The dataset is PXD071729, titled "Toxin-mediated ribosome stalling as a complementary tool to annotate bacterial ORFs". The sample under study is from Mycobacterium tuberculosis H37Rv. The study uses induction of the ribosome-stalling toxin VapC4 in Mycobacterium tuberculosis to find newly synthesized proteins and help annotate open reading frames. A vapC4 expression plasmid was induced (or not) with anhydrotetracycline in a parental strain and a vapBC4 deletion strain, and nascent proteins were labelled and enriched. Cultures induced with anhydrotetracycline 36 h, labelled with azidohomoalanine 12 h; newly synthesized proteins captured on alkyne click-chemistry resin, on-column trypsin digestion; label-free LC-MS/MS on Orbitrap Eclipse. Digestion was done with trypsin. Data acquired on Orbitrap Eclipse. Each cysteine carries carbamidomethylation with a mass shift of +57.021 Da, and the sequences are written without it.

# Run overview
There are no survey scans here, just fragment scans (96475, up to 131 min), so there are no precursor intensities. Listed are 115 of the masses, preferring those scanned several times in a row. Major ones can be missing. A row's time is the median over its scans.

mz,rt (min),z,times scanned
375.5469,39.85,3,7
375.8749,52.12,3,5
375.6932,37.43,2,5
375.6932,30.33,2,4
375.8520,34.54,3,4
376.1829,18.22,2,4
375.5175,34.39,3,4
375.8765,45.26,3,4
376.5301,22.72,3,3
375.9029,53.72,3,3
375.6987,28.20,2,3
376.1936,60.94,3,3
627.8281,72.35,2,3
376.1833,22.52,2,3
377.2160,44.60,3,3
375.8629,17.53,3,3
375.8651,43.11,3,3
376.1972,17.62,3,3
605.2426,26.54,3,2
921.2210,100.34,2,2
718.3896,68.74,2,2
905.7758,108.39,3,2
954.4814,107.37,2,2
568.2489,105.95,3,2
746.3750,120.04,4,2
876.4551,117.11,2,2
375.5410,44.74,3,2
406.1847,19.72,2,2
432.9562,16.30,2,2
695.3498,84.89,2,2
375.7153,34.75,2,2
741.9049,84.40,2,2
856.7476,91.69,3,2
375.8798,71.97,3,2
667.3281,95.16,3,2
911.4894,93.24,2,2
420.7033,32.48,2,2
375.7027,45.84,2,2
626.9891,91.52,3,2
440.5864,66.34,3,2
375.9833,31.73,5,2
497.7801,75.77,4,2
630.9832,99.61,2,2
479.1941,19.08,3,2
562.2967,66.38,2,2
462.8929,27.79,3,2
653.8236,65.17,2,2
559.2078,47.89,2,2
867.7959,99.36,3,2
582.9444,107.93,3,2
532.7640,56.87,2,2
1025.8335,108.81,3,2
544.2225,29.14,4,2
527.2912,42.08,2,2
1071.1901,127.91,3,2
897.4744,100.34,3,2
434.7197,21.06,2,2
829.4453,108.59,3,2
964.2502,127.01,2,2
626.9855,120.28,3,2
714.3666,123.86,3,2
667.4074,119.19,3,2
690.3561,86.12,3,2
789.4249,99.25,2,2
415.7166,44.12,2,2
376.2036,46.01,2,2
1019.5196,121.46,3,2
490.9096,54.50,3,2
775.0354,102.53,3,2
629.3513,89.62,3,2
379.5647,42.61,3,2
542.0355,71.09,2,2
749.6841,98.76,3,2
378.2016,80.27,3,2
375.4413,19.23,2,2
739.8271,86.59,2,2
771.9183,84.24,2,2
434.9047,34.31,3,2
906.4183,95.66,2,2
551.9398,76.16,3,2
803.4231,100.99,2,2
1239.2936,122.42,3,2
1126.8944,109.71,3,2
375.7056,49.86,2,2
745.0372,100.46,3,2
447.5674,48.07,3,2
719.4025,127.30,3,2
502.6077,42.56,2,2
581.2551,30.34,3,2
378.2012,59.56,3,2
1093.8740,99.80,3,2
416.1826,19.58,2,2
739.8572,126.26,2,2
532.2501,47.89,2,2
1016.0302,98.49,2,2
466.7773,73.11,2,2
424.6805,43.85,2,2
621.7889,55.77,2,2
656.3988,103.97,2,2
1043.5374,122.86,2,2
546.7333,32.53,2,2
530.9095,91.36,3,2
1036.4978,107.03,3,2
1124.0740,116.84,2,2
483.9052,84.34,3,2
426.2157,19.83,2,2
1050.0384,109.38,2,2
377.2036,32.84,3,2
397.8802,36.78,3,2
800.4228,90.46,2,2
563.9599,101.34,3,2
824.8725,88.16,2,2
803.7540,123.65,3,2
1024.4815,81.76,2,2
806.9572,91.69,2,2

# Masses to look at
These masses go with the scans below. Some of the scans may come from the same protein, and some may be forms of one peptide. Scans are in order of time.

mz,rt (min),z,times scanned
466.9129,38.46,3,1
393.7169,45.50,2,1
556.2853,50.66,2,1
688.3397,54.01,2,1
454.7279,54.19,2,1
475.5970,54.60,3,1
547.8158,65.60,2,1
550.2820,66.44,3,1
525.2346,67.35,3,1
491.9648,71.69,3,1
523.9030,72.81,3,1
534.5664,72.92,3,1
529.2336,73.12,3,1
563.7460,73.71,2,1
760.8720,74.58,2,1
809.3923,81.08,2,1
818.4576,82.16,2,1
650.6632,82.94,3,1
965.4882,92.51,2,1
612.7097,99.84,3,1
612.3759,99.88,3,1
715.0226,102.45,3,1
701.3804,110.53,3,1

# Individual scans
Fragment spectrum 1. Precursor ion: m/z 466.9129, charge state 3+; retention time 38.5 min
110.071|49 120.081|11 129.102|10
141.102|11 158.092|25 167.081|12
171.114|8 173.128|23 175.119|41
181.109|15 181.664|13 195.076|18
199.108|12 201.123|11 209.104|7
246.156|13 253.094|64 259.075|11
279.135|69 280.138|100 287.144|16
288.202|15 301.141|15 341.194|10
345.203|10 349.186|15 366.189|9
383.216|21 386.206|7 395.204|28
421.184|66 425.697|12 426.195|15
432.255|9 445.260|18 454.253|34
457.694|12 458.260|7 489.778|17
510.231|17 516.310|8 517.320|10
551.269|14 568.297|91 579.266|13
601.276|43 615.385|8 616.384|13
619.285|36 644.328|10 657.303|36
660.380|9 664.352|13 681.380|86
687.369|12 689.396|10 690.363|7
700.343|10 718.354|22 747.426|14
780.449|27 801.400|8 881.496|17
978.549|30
Explained peaks: 110.071 is H immonium, 158.092 is y1-NH3, 171.114 is int(PT-CO), 173.128 is int(TV-CO), 175.119 is y1, 181.109 is int(AH-CO), 199.108 is int(PT), 201.123 is int(TV), 209.104 is int(AH), 246.156 is y2, 253.094 is b2, 301.141 is b6-H2O^2+, 341.194 is y6^2+, 366.189 is y3-NH3, 383.216 is y3, 421.184 is b4, 454.253 is y4, 489.778 is y9^2+, 551.269 is y5-NH3, 568.297 is y5, 601.276 is b6-H2O, 619.285 is b6, 664.352 is y6-NH3, 681.380 is y6, 690.363 is a7, 700.343 is b7-H2O, 718.354 is b7, 780.449 is y7, 881.496 is y8, 978.549 is y9
Proposed peptide: HDPAPTVLNAHAR, near certain

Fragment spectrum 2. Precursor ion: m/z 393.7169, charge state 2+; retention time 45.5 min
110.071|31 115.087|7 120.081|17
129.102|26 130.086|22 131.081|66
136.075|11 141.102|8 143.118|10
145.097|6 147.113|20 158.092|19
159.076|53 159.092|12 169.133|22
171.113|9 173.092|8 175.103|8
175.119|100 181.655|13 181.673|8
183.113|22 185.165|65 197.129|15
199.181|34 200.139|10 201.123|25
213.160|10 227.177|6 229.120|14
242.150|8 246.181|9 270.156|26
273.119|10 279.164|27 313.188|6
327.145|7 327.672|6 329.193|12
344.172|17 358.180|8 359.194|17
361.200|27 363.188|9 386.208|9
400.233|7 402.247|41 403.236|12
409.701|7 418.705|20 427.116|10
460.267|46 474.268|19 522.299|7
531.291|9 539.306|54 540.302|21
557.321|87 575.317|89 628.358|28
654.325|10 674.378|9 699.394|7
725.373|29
Explained peaks: 131.081 is a2, 158.092 is y1-NH3, 159.076 is b2, 159.092 is W immonium, 175.119 is y1, 279.164 is y4^2+, 344.172 is y2-NH3, 361.200 is y2, 460.267 is y3, 539.306 is y4-H2O, 557.321 is y4, 628.358 is y5, 699.394 is y6
Proposed peptide: SAAPVWR, near certain

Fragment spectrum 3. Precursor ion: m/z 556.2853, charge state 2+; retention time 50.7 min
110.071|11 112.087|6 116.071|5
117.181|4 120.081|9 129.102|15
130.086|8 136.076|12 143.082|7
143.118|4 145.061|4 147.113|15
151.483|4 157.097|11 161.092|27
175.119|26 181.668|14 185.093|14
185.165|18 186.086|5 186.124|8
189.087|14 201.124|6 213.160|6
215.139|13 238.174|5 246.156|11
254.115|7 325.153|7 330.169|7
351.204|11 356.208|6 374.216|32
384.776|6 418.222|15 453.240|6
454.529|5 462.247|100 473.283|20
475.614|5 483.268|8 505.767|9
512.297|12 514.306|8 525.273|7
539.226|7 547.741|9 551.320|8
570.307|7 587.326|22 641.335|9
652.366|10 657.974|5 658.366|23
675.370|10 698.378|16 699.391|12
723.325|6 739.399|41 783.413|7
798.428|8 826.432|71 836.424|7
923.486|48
Explained peaks: 120.081 is F immonium, 129.102 is y1-H2O, 130.086 is y1-NH3, 147.113 is y1, 157.097 is int(SP-CO), 161.092 is a2, 185.093 is int(SP), 189.087 is b2, 201.124 is int(SI), 351.204 is y3, 453.240 is y9-H2O^2+, 462.247 is y9^2+, 505.767 is y10^2+, 551.320 is y5, 652.366 is y6, 739.399 is y7, 826.432 is y8, 923.486 is y9
Proposed peptide: TSPSSTSIGFK, near certain

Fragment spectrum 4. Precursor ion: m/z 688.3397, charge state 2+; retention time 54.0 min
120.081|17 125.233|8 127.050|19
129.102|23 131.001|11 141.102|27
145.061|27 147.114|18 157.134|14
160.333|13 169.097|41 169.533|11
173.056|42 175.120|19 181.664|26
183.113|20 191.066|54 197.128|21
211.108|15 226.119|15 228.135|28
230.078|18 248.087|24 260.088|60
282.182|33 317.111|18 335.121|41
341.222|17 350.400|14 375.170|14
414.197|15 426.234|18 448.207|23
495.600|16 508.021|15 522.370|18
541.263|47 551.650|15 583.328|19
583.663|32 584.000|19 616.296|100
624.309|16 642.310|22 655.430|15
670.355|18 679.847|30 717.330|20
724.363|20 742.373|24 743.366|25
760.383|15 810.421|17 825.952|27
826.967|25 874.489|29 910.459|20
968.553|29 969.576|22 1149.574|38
Explained peaks: 173.056 is y2-H2O, 191.066 is y2, 211.108 is b2-NH3, 228.135 is b2, 230.078 is y3-H2O, 248.087 is y3, 260.088 is int(SGD), 282.182 is int(PAI), 317.111 is y4-H2O, 335.121 is y4, 426.234 is int(PAISG), 448.207 is y5, 541.263 is int(PAISGD), 616.296 is y7, 642.310 is b7-NH3, 717.330 is y8, 742.373 is b8-H2O, 743.366 is b8-NH3, 760.383 is b8, 910.459 is b10-H2O
Proposed peptide: LNTTSAATPAISGDG, near certain

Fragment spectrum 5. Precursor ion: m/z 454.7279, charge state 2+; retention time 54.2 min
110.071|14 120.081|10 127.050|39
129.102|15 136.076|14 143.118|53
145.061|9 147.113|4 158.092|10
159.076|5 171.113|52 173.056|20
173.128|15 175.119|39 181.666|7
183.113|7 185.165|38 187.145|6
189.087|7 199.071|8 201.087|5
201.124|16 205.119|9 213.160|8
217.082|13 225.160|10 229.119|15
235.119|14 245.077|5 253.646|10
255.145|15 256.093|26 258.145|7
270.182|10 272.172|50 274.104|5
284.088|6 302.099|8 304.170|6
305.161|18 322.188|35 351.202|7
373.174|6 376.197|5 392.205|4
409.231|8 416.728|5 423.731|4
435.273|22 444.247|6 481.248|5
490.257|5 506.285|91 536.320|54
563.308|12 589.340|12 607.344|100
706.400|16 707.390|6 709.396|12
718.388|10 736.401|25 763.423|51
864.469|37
Explained peaks: 120.081 is F immonium, 145.061 is a2, 158.092 is y1-NH3, 173.056 is b2, 175.119 is y1, 274.104 is a3, 284.088 is b3-H2O, 302.099 is b3, 305.161 is y2-NH3, 322.188 is y2, 435.273 is y3, 536.320 is y4, 718.388 is y6-H2O, 736.401 is y6
Proposed peptide: GDEATIFR, near certain
Likely interfering peptide: VAVIDTGVTPHPR (3+, m/z 454.59): 171.113 is b2, 270.182 is b3, 272.172 is y2, 409.231 is y3, 506.285 is y4, 706.400 is y6, 763.423 is y7, 864.469 is y8

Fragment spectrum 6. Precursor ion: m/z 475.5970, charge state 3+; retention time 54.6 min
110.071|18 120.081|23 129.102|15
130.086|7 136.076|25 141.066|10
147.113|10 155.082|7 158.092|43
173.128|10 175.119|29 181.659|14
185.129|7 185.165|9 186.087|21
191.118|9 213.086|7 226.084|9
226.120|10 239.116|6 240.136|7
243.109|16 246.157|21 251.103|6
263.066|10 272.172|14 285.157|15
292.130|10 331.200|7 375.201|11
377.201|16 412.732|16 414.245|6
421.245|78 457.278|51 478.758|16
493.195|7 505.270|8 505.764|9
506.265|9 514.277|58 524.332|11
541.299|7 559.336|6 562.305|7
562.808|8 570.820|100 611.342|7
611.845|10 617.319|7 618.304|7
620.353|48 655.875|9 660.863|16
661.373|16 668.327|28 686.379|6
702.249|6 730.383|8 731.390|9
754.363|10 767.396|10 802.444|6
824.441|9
Explained peaks: 110.071 is H immonium, 136.076 is Y immonium, 158.092 is a2, 175.119 is y1, 185.129 is int(LA), 186.087 is b2, 272.172 is y2, 285.157 is b3, 331.200 is y5-NH3^2+, 412.732 is y6-NH3^2+, 421.245 is y6^2+, 478.758 is y7^2+, 505.270 is y8-H2O^2+, 505.764 is y8-NH3^2+, 506.265 is y8-NH3^2+ 13C, 514.277 is y8^2+, 524.332 is y4-NH3, 562.305 is y9-NH3^2+, 562.808 is y9-NH3^2+ 13C, 570.820 is y9^2+, 611.342 is y10-H2O^2+, 611.845 is y10-NH3^2+, 617.319 is b11-NH3^2+, 620.353 is y10^2+, 655.875 is y11^2+
Proposed peptide: NAVLADYHIRPR, near certain

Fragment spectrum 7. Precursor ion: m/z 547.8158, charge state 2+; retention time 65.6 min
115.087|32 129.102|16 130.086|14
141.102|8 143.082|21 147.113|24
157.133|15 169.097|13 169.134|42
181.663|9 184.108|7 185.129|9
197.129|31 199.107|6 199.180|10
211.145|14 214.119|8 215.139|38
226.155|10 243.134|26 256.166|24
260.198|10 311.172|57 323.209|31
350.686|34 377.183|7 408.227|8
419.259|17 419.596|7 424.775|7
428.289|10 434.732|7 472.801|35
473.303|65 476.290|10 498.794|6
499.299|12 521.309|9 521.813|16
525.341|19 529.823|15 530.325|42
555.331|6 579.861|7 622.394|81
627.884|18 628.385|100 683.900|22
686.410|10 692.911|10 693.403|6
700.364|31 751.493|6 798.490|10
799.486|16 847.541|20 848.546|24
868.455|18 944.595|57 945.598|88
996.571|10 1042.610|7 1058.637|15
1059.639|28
Explained peaks: 199.180 is a2, 350.686 is y6^2+, 434.732 is y8^2+, 700.364 is y6, 868.455 is y8
Proposed peptide: LLPAPEAIDR, toss-up
Likely interfering peptide: AALEPVNPPKPPPAIK (3+, m/z 546.99): 143.082 is b2, 147.113 is y1, 256.166 is b3, 260.198 is y2, 428.289 is y4, 525.341 is y5, 622.394 is y6, 847.541 is y8, 944.595 is y9, 1058.637 is y10

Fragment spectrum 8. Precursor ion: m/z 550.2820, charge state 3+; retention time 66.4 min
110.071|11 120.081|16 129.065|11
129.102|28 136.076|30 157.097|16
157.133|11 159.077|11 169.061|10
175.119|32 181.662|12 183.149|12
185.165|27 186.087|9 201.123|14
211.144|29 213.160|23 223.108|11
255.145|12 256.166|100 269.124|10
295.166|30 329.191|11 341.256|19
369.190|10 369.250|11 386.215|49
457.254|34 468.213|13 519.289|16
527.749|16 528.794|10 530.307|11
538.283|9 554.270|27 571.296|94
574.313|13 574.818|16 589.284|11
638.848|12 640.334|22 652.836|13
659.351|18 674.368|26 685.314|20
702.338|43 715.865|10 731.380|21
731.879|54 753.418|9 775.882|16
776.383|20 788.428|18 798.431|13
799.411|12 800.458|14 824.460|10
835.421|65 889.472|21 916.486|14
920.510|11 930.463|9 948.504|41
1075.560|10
Explained peaks: 129.102 is y1-H2O, 538.283 is y9^2+, 652.836 is y12^2+, 788.428 is y7, 889.472 is y8, 1075.560 is y9
Proposed peptide: SSVASAAWTGELADRK, very likely

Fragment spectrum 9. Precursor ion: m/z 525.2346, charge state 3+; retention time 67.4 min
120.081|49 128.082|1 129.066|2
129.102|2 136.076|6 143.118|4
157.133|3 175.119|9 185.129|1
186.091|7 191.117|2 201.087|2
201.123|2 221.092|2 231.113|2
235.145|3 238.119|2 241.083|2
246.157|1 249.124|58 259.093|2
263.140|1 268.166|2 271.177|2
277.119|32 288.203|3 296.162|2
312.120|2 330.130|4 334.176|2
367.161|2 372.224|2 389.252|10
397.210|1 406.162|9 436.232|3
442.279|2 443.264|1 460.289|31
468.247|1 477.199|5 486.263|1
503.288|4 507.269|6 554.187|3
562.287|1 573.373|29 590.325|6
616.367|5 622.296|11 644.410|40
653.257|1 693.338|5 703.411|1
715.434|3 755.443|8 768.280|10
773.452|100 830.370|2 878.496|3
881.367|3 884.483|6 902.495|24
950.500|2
Explained peaks: 175.119 is y1, 246.157 is y2, 436.232 is y3, 507.269 is y4, 554.187 is b5, 622.296 is y5, 653.257 is b6, 693.338 is y6, 768.280 is b7, 881.367 is b8
Proposed peptide: ADDHDVDLADAW[Trp->Kynurenin]AR, toss-up

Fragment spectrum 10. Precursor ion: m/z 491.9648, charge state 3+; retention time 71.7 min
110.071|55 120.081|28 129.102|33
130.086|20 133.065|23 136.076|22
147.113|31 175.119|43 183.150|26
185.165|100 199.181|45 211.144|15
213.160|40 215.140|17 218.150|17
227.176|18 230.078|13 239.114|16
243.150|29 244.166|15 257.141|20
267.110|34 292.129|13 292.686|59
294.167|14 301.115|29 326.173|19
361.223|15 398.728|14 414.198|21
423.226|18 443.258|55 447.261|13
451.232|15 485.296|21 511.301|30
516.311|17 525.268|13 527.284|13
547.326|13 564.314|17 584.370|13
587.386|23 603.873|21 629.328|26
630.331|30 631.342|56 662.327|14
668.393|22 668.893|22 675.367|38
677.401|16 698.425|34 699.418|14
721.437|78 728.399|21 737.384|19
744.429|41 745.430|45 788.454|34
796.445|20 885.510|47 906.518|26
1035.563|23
Explained peaks: 110.071 is H immonium, 129.102 is y1-H2O, 130.086 is y1-NH3, 147.113 is y1, 185.165 is a2, 213.160 is b2, 361.223 is y6^2+, 511.301 is y4, 721.437 is y6, 906.518 is y8, 1035.563 is y9
Proposed peptide: VIILEGQPIHVQK, near certain
Likely interfering peptide: HELALLPDVPGRR (3+, m/z 491.62): 175.119 is y1, 267.110 is b2, 451.232 is b4, 485.296 is y4, 564.314 is b5, 677.401 is b6, 796.445 is y7

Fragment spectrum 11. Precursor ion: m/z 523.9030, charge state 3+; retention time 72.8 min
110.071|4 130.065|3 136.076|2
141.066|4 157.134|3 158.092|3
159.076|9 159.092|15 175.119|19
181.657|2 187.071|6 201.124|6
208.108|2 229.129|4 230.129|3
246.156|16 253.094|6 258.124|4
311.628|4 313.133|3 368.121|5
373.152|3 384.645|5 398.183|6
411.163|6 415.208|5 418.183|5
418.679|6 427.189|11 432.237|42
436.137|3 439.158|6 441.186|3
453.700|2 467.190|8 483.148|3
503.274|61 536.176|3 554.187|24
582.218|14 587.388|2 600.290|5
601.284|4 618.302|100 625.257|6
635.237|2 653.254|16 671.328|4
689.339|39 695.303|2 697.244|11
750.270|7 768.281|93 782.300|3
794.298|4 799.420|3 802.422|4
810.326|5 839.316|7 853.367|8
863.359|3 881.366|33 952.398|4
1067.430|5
Explained peaks: 110.071 is H immonium, 158.092 is y1-NH3, 159.076 is a2, 159.092 is W immonium, 175.119 is y1, 187.071 is b2, 208.108 is y3-NH3^2+, 229.129 is y2-NH3, 230.129 is int(AW-CO), 246.156 is y2, 253.094 is int(DH), 258.124 is int(AW), 368.121 is int(DDH), 373.152 is int(DAW), 384.645 is b7^2+, 411.163 is a4, 415.208 is y3-NH3, 432.237 is y3, 439.158 is b4, 441.186 is b8^2+, 467.190 is int(DHDV), 483.148 is int(DDHD), 503.274 is y4, 536.176 is b5-H2O, 554.187 is b5, 600.290 is y5-H2O, 618.302 is y5, 625.257 is a6, 635.237 is b6-H2O, 653.254 is b6, 671.328 is y6-H2O, 689.339 is y6, 750.270 is b7-H2O, 768.281 is b7, 802.422 is y7, 853.367 is a8, 863.359 is b8-H2O, 881.366 is b8, 952.398 is b9, 1067.430 is b10
Proposed peptide: ADDHDVDLADAWAR, near certain

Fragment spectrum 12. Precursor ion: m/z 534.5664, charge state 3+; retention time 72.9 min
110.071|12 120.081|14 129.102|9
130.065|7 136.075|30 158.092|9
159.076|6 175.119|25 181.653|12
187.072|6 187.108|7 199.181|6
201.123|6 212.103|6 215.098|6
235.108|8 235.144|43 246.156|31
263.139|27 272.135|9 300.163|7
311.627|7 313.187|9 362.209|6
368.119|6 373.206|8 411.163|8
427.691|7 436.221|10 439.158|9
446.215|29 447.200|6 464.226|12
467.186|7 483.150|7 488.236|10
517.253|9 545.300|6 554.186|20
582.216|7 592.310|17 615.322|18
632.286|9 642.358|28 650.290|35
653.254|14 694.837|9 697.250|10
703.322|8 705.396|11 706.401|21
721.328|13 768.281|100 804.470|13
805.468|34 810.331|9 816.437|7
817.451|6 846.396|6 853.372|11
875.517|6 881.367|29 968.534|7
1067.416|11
Relative to scan 11, the neutral mass is about 31.99 Da heavier. The peaks in common include that scan's b2, b4, b5, b6, b7, b8, y1 and y2. Shifted by that mass: scan 11's y3 to 464.226, y5 to 650.290, y6 to 721.328.
Explained peaks: 110.071 is H immonium, 158.092 is y1-NH3, 159.076 is a2, 175.119 is y1, 187.072 is b2, 246.156 is y2, 368.119 is int(DDH), 411.163 is a4, 439.158 is b4, 446.215 is y3-H2O, 447.200 is y3-NH3, 464.226 is y3, 467.186 is int(DHDV), 483.150 is int(DDHD), 517.253 is y4-H2O, 554.186 is b5, 632.286 is y5-H2O, 650.290 is y5, 653.254 is b6, 703.322 is y6-H2O, 721.328 is y6, 768.281 is b7, 853.372 is a8, 881.367 is b8
Proposed peptide: ADDHDVDLADAW[Dioxidation]AR, very likely

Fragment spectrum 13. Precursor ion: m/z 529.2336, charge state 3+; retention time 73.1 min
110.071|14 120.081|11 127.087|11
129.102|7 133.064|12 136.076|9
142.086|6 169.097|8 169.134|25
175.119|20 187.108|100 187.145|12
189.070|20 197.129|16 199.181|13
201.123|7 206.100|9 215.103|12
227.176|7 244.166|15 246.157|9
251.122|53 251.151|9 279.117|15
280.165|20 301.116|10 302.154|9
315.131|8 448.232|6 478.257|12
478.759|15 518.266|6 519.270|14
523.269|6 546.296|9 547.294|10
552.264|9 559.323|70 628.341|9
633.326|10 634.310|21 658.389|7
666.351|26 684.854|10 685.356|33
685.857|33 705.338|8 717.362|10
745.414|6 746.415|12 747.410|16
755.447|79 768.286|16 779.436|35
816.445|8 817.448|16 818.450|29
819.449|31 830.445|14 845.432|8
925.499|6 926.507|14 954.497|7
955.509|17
Explained peaks: 110.071 is H immonium, 175.119 is y1, 246.157 is y2, 448.232 is y3, 519.270 is y4, 705.338 is y6, 768.286 is b7
Proposed peptide: ADDHDVDLADAW[Oxidation]AR, toss-up

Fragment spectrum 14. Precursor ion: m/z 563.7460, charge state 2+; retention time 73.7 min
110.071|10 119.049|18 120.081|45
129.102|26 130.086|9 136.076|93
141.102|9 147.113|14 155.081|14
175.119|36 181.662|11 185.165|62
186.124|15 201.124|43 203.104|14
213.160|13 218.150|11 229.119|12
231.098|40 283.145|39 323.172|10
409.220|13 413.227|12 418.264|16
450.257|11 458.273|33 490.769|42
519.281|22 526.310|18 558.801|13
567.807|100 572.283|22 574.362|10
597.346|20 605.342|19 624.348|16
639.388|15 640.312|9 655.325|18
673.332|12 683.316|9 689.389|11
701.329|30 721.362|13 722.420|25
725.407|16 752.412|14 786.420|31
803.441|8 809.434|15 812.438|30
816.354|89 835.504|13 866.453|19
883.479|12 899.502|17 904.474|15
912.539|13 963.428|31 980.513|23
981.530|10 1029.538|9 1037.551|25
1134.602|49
Explained peaks: 120.081 is F immonium, 136.076 is Y immonium, 175.119 is y1, 283.145 is a2, 409.220 is y3, 572.283 is y4, 683.316 is y5-H2O, 701.329 is y5, 816.354 is y6, 963.428 is y7
Proposed peptide: YFDEYFSR, near certain
Likely interfering peptide: LVTEIPGPASQALTHR (3+, m/z 563.98): 213.160 is b2, 413.227 is y3, 526.310 is y4, 597.346 is y5, 725.407 is y6, 812.438 is y7, 883.479 is y8, 1037.551 is y10, 1134.602 is y11

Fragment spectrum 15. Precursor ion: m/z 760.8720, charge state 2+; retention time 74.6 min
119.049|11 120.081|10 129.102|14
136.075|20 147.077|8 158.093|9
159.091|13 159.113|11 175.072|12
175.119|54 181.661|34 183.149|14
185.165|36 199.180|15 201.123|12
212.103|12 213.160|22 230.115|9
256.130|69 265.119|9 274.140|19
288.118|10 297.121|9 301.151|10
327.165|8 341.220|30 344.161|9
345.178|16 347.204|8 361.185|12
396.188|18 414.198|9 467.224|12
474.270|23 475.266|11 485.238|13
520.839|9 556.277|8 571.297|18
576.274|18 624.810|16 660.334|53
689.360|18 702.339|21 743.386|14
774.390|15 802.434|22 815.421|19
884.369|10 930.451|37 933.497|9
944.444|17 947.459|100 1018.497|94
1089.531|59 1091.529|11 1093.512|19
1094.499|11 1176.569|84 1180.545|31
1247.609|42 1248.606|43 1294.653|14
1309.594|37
Explained peaks: 147.077 is a2, 158.093 is y1-NH3, 159.091 is W immonium, 175.072 is b2, 175.119 is y1, 212.103 is int(ASA-H2O), 230.115 is int(ASA), 256.130 is b3-H2O, 274.140 is b3, 288.118 is int(TGE), 301.151 is int(ASAA), 327.165 is b4-H2O, 344.161 is y3-NH3, 345.178 is b4, 361.185 is y3, 414.198 is b5-H2O, 474.270 is y4, 485.238 is b6-H2O, 556.277 is b7-H2O, 660.334 is y6, 947.459 is y8, 1018.497 is y9, 1089.531 is y10, 1176.569 is y11, 1247.609 is y12, 1248.606 is y12 13C
Proposed peptide: SSVASAAWTGELADR, near certain
Likely interfering peptide: IVESYDLMNAGGPR (2+, m/z 761.37): 213.160 is b2, 571.297 is y6, 702.339 is y7, 815.421 is y8, 930.451 is y9, 1093.512 is y10, 1180.545 is y11, 1309.594 is y12

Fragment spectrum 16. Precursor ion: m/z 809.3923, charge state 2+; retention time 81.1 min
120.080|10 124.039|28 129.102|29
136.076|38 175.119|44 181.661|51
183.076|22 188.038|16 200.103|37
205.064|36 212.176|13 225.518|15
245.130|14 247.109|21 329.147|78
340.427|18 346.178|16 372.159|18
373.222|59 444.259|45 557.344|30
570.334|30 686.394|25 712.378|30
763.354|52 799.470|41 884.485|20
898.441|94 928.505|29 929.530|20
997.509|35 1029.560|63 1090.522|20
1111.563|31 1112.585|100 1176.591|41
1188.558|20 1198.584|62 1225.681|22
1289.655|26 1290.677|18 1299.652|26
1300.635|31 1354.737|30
Explained peaks: none made
Proposed peptide: no reliable match

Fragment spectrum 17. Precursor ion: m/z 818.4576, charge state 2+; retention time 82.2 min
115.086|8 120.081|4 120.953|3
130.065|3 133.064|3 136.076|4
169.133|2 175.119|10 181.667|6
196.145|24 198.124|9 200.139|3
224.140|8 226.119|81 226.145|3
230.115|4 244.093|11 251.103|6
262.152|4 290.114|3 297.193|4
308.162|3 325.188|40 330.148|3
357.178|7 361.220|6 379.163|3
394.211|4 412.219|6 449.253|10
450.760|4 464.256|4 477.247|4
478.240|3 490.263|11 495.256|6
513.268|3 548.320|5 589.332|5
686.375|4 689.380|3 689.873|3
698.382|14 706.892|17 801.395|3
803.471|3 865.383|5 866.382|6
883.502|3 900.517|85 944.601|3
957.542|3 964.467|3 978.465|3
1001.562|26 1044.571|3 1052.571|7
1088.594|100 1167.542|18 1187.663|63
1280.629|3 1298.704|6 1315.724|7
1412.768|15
Explained peaks: none made
Proposed peptide: no reliable match

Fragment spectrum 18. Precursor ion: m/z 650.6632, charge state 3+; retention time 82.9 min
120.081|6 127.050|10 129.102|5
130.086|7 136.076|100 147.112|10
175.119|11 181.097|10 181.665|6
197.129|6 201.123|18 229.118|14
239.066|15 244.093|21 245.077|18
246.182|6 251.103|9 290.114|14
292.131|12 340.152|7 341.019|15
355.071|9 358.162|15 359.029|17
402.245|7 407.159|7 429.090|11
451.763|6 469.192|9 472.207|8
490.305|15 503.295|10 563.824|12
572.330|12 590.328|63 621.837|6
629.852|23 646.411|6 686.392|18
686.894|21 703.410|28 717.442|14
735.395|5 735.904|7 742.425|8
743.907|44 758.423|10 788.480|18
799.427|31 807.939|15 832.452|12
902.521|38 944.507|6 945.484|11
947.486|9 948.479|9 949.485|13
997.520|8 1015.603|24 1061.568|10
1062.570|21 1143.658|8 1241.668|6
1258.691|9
Explained peaks: 120.081 is F immonium, 129.102 is y1-H2O, 130.086 is y1-NH3, 136.076 is Y immonium, 147.112 is y1, 197.129 is y3^2+, 201.123 is int(DL-CO), 229.118 is int(DL), 244.093 is int(QD), 246.182 is y2, 292.131 is int(YQ), 407.159 is int(DYQ), 451.763 is y8^2+, 472.207 is int(QDLD), 490.305 is y4, 563.824 is y10-NH3^2+, 572.330 is y10^2+, 629.852 is y11^2+, 646.411 is y5, 686.392 is y12^2+, 686.894 is y12^2+ 13C, 717.442 is y6, 735.395 is y13-NH3^2+, 743.907 is y13^2+, 788.480 is y7, 799.427 is y14-NH3^2+, 807.939 is y14^2+, 902.521 is y8, 1015.603 is y9, 1143.658 is y10, 1241.668 is y11-NH3, 1258.691 is y11
Proposed peptide: GDYQDLDQLNAARPFVK, near certain

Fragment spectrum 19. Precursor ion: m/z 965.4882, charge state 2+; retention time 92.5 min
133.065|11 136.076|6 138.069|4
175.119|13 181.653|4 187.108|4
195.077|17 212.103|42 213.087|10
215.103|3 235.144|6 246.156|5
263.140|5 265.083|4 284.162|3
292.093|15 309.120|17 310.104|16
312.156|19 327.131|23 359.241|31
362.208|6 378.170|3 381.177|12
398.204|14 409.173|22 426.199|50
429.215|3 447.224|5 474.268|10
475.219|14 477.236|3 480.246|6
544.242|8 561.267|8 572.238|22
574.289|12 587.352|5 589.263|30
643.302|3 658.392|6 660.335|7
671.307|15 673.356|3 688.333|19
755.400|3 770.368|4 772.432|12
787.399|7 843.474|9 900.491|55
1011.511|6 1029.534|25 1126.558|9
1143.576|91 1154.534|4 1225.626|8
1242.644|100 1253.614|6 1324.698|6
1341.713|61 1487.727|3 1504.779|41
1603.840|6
Explained peaks: 136.076 is Y immonium, 175.119 is y1, 187.108 is int(DV-CO), 195.077 is b2-NH3, 212.103 is b2, 213.087 is int(PD), 215.103 is int(DV), 235.144 is int(VY-CO), 246.156 is y2, 263.140 is int(VY), 309.120 is b3-H2O, 310.104 is b3-NH3, 312.156 is int(PDV), 327.131 is b3, 359.241 is y3, 362.208 is int(VYV), 378.170 is int(DVY), 398.204 is a4, 409.173 is b4-NH3, 426.199 is b4, 474.268 is y4, 475.219 is int(PDVY), 477.236 is int(DVYV), 561.267 is a5, 572.238 is b5-NH3, 574.289 is int(PDVYV), 587.352 is y5, 589.263 is b5, 658.392 is y6, 660.335 is a6, 671.307 is b6-NH3, 673.356 is int(PDVYVV), 688.333 is b6, 755.400 is y7-NH3, 770.368 is b7-NH3, 772.432 is y7, 787.399 is b7, 843.474 is y8, 900.491 is y9, 1029.534 is y10, 1126.558 is y11-NH3, 1143.576 is y11, 1225.626 is y12-NH3, 1242.644 is y12, 1324.698 is y13-NH3, 1341.713 is y13, 1504.779 is y14, 1603.840 is y15
Proposed peptide: NPDVYVVNEGANALDLAR, near certain

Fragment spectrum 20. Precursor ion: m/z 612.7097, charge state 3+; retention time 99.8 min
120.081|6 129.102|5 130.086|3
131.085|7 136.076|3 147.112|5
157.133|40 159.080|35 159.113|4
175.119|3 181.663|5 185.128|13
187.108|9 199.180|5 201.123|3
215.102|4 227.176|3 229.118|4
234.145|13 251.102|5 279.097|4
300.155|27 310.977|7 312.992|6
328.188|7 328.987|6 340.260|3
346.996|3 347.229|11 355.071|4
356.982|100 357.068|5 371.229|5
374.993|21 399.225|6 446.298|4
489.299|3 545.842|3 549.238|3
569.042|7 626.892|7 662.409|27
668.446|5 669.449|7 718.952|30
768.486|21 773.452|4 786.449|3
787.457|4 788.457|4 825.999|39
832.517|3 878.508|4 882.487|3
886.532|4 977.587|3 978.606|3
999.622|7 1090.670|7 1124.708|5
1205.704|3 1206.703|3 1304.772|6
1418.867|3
Explained peaks: 129.102 is y1-H2O, 130.086 is y1-NH3, 147.112 is y1, 157.133 is a2, 185.128 is b2, 187.108 is int(DV-CO), 199.180 is int(LL-CO), 201.123 is int(LS), 215.102 is int(DV), 227.176 is int(LL), 229.118 is int(LD), 234.145 is y2, 300.155 is b3, 328.188 is int(LDV), 347.229 is y3, 371.229 is a4, 399.225 is b4, 446.298 is y4, 626.892 is y11^2+, 662.409 is y12^2+, 718.952 is y13^2+, 768.486 is y14^2+, 825.999 is y15^2+, 1124.708 is y10
Proposed peptide: ALDVLAQAQRPLLVLSK isolated at M+1, near certain

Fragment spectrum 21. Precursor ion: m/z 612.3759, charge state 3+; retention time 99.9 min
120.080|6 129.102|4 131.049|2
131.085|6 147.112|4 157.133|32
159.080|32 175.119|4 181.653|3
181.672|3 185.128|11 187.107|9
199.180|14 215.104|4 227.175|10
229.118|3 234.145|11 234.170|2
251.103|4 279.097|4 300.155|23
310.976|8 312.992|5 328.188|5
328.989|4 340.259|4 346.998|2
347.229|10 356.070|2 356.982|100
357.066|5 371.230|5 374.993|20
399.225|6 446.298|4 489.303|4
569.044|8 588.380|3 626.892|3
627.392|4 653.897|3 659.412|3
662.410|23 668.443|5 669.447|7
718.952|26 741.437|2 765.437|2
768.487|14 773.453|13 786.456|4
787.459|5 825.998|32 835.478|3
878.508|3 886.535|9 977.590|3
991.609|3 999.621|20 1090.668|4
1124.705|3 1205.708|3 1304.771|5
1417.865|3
Explained peaks: 129.102 is y1-H2O, 147.112 is y1, 157.133 is a2, 185.128 is b2, 234.145 is y2, 300.155 is b3, 328.188 is int(LDV), 347.229 is y3, 371.230 is a4, 399.225 is b4, 446.298 is y4, 626.892 is y11^2+, 627.392 is y11^2+ 13C, 653.897 is y12-NH3^2+, 662.410 is y12^2+, 718.952 is y13^2+, 768.487 is y14^2+, 825.998 is y15^2+, 1124.705 is y10
Proposed peptide: ALDVLAQAQRPLLVLSK, near certain

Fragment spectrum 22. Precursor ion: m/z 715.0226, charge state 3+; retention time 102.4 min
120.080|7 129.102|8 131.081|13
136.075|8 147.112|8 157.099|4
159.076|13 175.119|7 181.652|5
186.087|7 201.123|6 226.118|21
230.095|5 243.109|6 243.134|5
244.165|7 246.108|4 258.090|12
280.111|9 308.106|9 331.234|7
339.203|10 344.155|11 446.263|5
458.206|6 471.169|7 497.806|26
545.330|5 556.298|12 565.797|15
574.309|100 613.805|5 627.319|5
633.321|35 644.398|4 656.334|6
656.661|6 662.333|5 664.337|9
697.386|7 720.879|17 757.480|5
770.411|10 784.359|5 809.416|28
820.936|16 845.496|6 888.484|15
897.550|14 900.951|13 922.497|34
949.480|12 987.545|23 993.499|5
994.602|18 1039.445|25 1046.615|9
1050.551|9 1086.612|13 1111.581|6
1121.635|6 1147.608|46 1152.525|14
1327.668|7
Explained peaks: 129.102 is y1-H2O, 131.081 is a2, 147.112 is y1, 159.076 is b2, 246.108 is b3, 331.234 is y3, 446.263 is y4, 458.206 is int(PCTV), 545.330 is y5, 556.298 is y10^2+, 613.805 is y11^2+, 633.321 is y17^3+, 644.398 is y6, 662.333 is y18^3+, 664.337 is y12^2+, 720.879 is y13^2+, 757.480 is y7, 770.411 is y14^2+, 820.936 is y15^2+, 900.951 is y16^2+, 949.480 is y17^2+, 1111.581 is y10, 1327.668 is y12
Proposed peptide: SASPCTVLTDGCHLVVDALK, near certain

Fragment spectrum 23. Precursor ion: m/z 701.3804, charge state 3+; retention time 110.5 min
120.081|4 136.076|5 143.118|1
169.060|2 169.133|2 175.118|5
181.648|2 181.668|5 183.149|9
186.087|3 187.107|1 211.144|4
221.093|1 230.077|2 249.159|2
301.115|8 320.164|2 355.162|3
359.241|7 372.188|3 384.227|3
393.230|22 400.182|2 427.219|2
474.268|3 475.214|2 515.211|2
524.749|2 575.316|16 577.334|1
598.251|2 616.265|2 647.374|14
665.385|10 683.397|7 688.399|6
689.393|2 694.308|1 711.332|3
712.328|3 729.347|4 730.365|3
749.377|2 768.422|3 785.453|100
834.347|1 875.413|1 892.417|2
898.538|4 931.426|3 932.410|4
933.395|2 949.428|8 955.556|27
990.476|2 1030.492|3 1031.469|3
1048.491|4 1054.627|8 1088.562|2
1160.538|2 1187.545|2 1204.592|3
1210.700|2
Explained peaks: 136.076 is Y immonium, 169.060 is b2-NH3, 175.118 is y1, 183.149 is int(IP-CO), 186.087 is b2, 211.144 is int(IP), 221.093 is int(YG), 230.077 is int(ND), 301.115 is b3, 320.164 is int(YGV), 359.241 is y3, 372.188 is a4, 384.227 is y7-H2O^2+, 393.230 is y7^2+, 400.182 is b4, 427.219 is int(PITD), 474.268 is y4, 515.211 is b5, 575.316 is y5, 598.251 is b6-H2O, 688.399 is y6, 711.332 is b7-H2O, 729.347 is b7, 768.422 is y7-NH3, 785.453 is y7, 898.538 is y8, 931.426 is b9-H2O, 932.410 is b9-NH3, 949.428 is b9, 955.556 is y9, 1030.492 is b10-H2O, 1031.469 is b10-NH3, 1048.491 is b10, 1054.627 is y10, 1204.592 is b12
Proposed peptide: ANDVDTIYGVVGIPITDLAR, very likely

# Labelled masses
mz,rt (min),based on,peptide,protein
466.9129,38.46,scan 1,HDPAPTVLNAHAR,oxcA
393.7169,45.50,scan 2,SAAPVWR,oxcA
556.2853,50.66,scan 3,TSPSSTSIGFK,Rv0893c
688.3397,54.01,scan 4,LNTTSAATPAISGDG,oxcA
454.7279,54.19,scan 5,GDEATIFR,oxcA
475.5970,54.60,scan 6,NAVLADYHIRPR,Rv0893c
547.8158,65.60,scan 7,LLPAPEAIDR (uncertain),"oxcA, if the peptide is right"
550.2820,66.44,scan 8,SSVASAAWTGELADRK,oxcA
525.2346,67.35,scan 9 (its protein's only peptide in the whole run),ADDHDVDLADAW[Trp->Kynurenin]AR (only a guess),"mazE2, if the peptide is right (rests on one peptide)"
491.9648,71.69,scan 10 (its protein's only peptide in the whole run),VIILEGQPIHVQK,Conserved membrane protein (O06827) (rests on one peptide)
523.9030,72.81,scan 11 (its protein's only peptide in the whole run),ADDHDVDLADAWAR,mazE2 (rests on one peptide)
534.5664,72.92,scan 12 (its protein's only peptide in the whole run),ADDHDVDLADAW[Dioxidation]AR,mazE2 (rests on one peptide)
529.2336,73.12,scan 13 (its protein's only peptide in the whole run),ADDHDVDLADAW[Oxidation]AR (only a guess),"mazE2, if the peptide is right (rests on one peptide)"
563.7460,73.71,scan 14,YFDEYFSR,Rv0893c
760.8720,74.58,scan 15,SSVASAAWTGELADR,oxcA
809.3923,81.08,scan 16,unlabelled,-
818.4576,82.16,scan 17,unlabelled,-
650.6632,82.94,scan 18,GDYQDLDQLNAARPFVK,oxcA
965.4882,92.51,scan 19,NPDVYVVNEGANALDLAR,oxcA
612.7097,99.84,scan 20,ALDVLAQAQRPLLVLSK isolated at M+1,oxcA
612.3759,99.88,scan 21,ALDVLAQAQRPLLVLSK,oxcA
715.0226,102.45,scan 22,SASPCTVLTDGCHLVVDALK,oxcA
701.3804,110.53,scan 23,ANDVDTIYGVVGIPITDLAR,oxcA

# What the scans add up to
- Scans 1, 2, 4, 5, 8, 15, 18, 19, 20, 21, 22 and 23: 11 peptides of Probable oxalyl-CoA decarboxylase OxcA (oxcA, O53639). These scans cover residues 5-44, 121-137, 209-225, 343-358, 392-409, 486-513 and 568-582 of its 582 residues. Scan 7 may belong here too.
- Scans 3, 6 and 14: 3 peptides of Putative S-adenosyl-L-methionine-dependent methyltransferase Rv0893c (Rv0893c, P9WFI1). These scans cover residues 84-91, 135-146 and 310-320 of its 325 residues.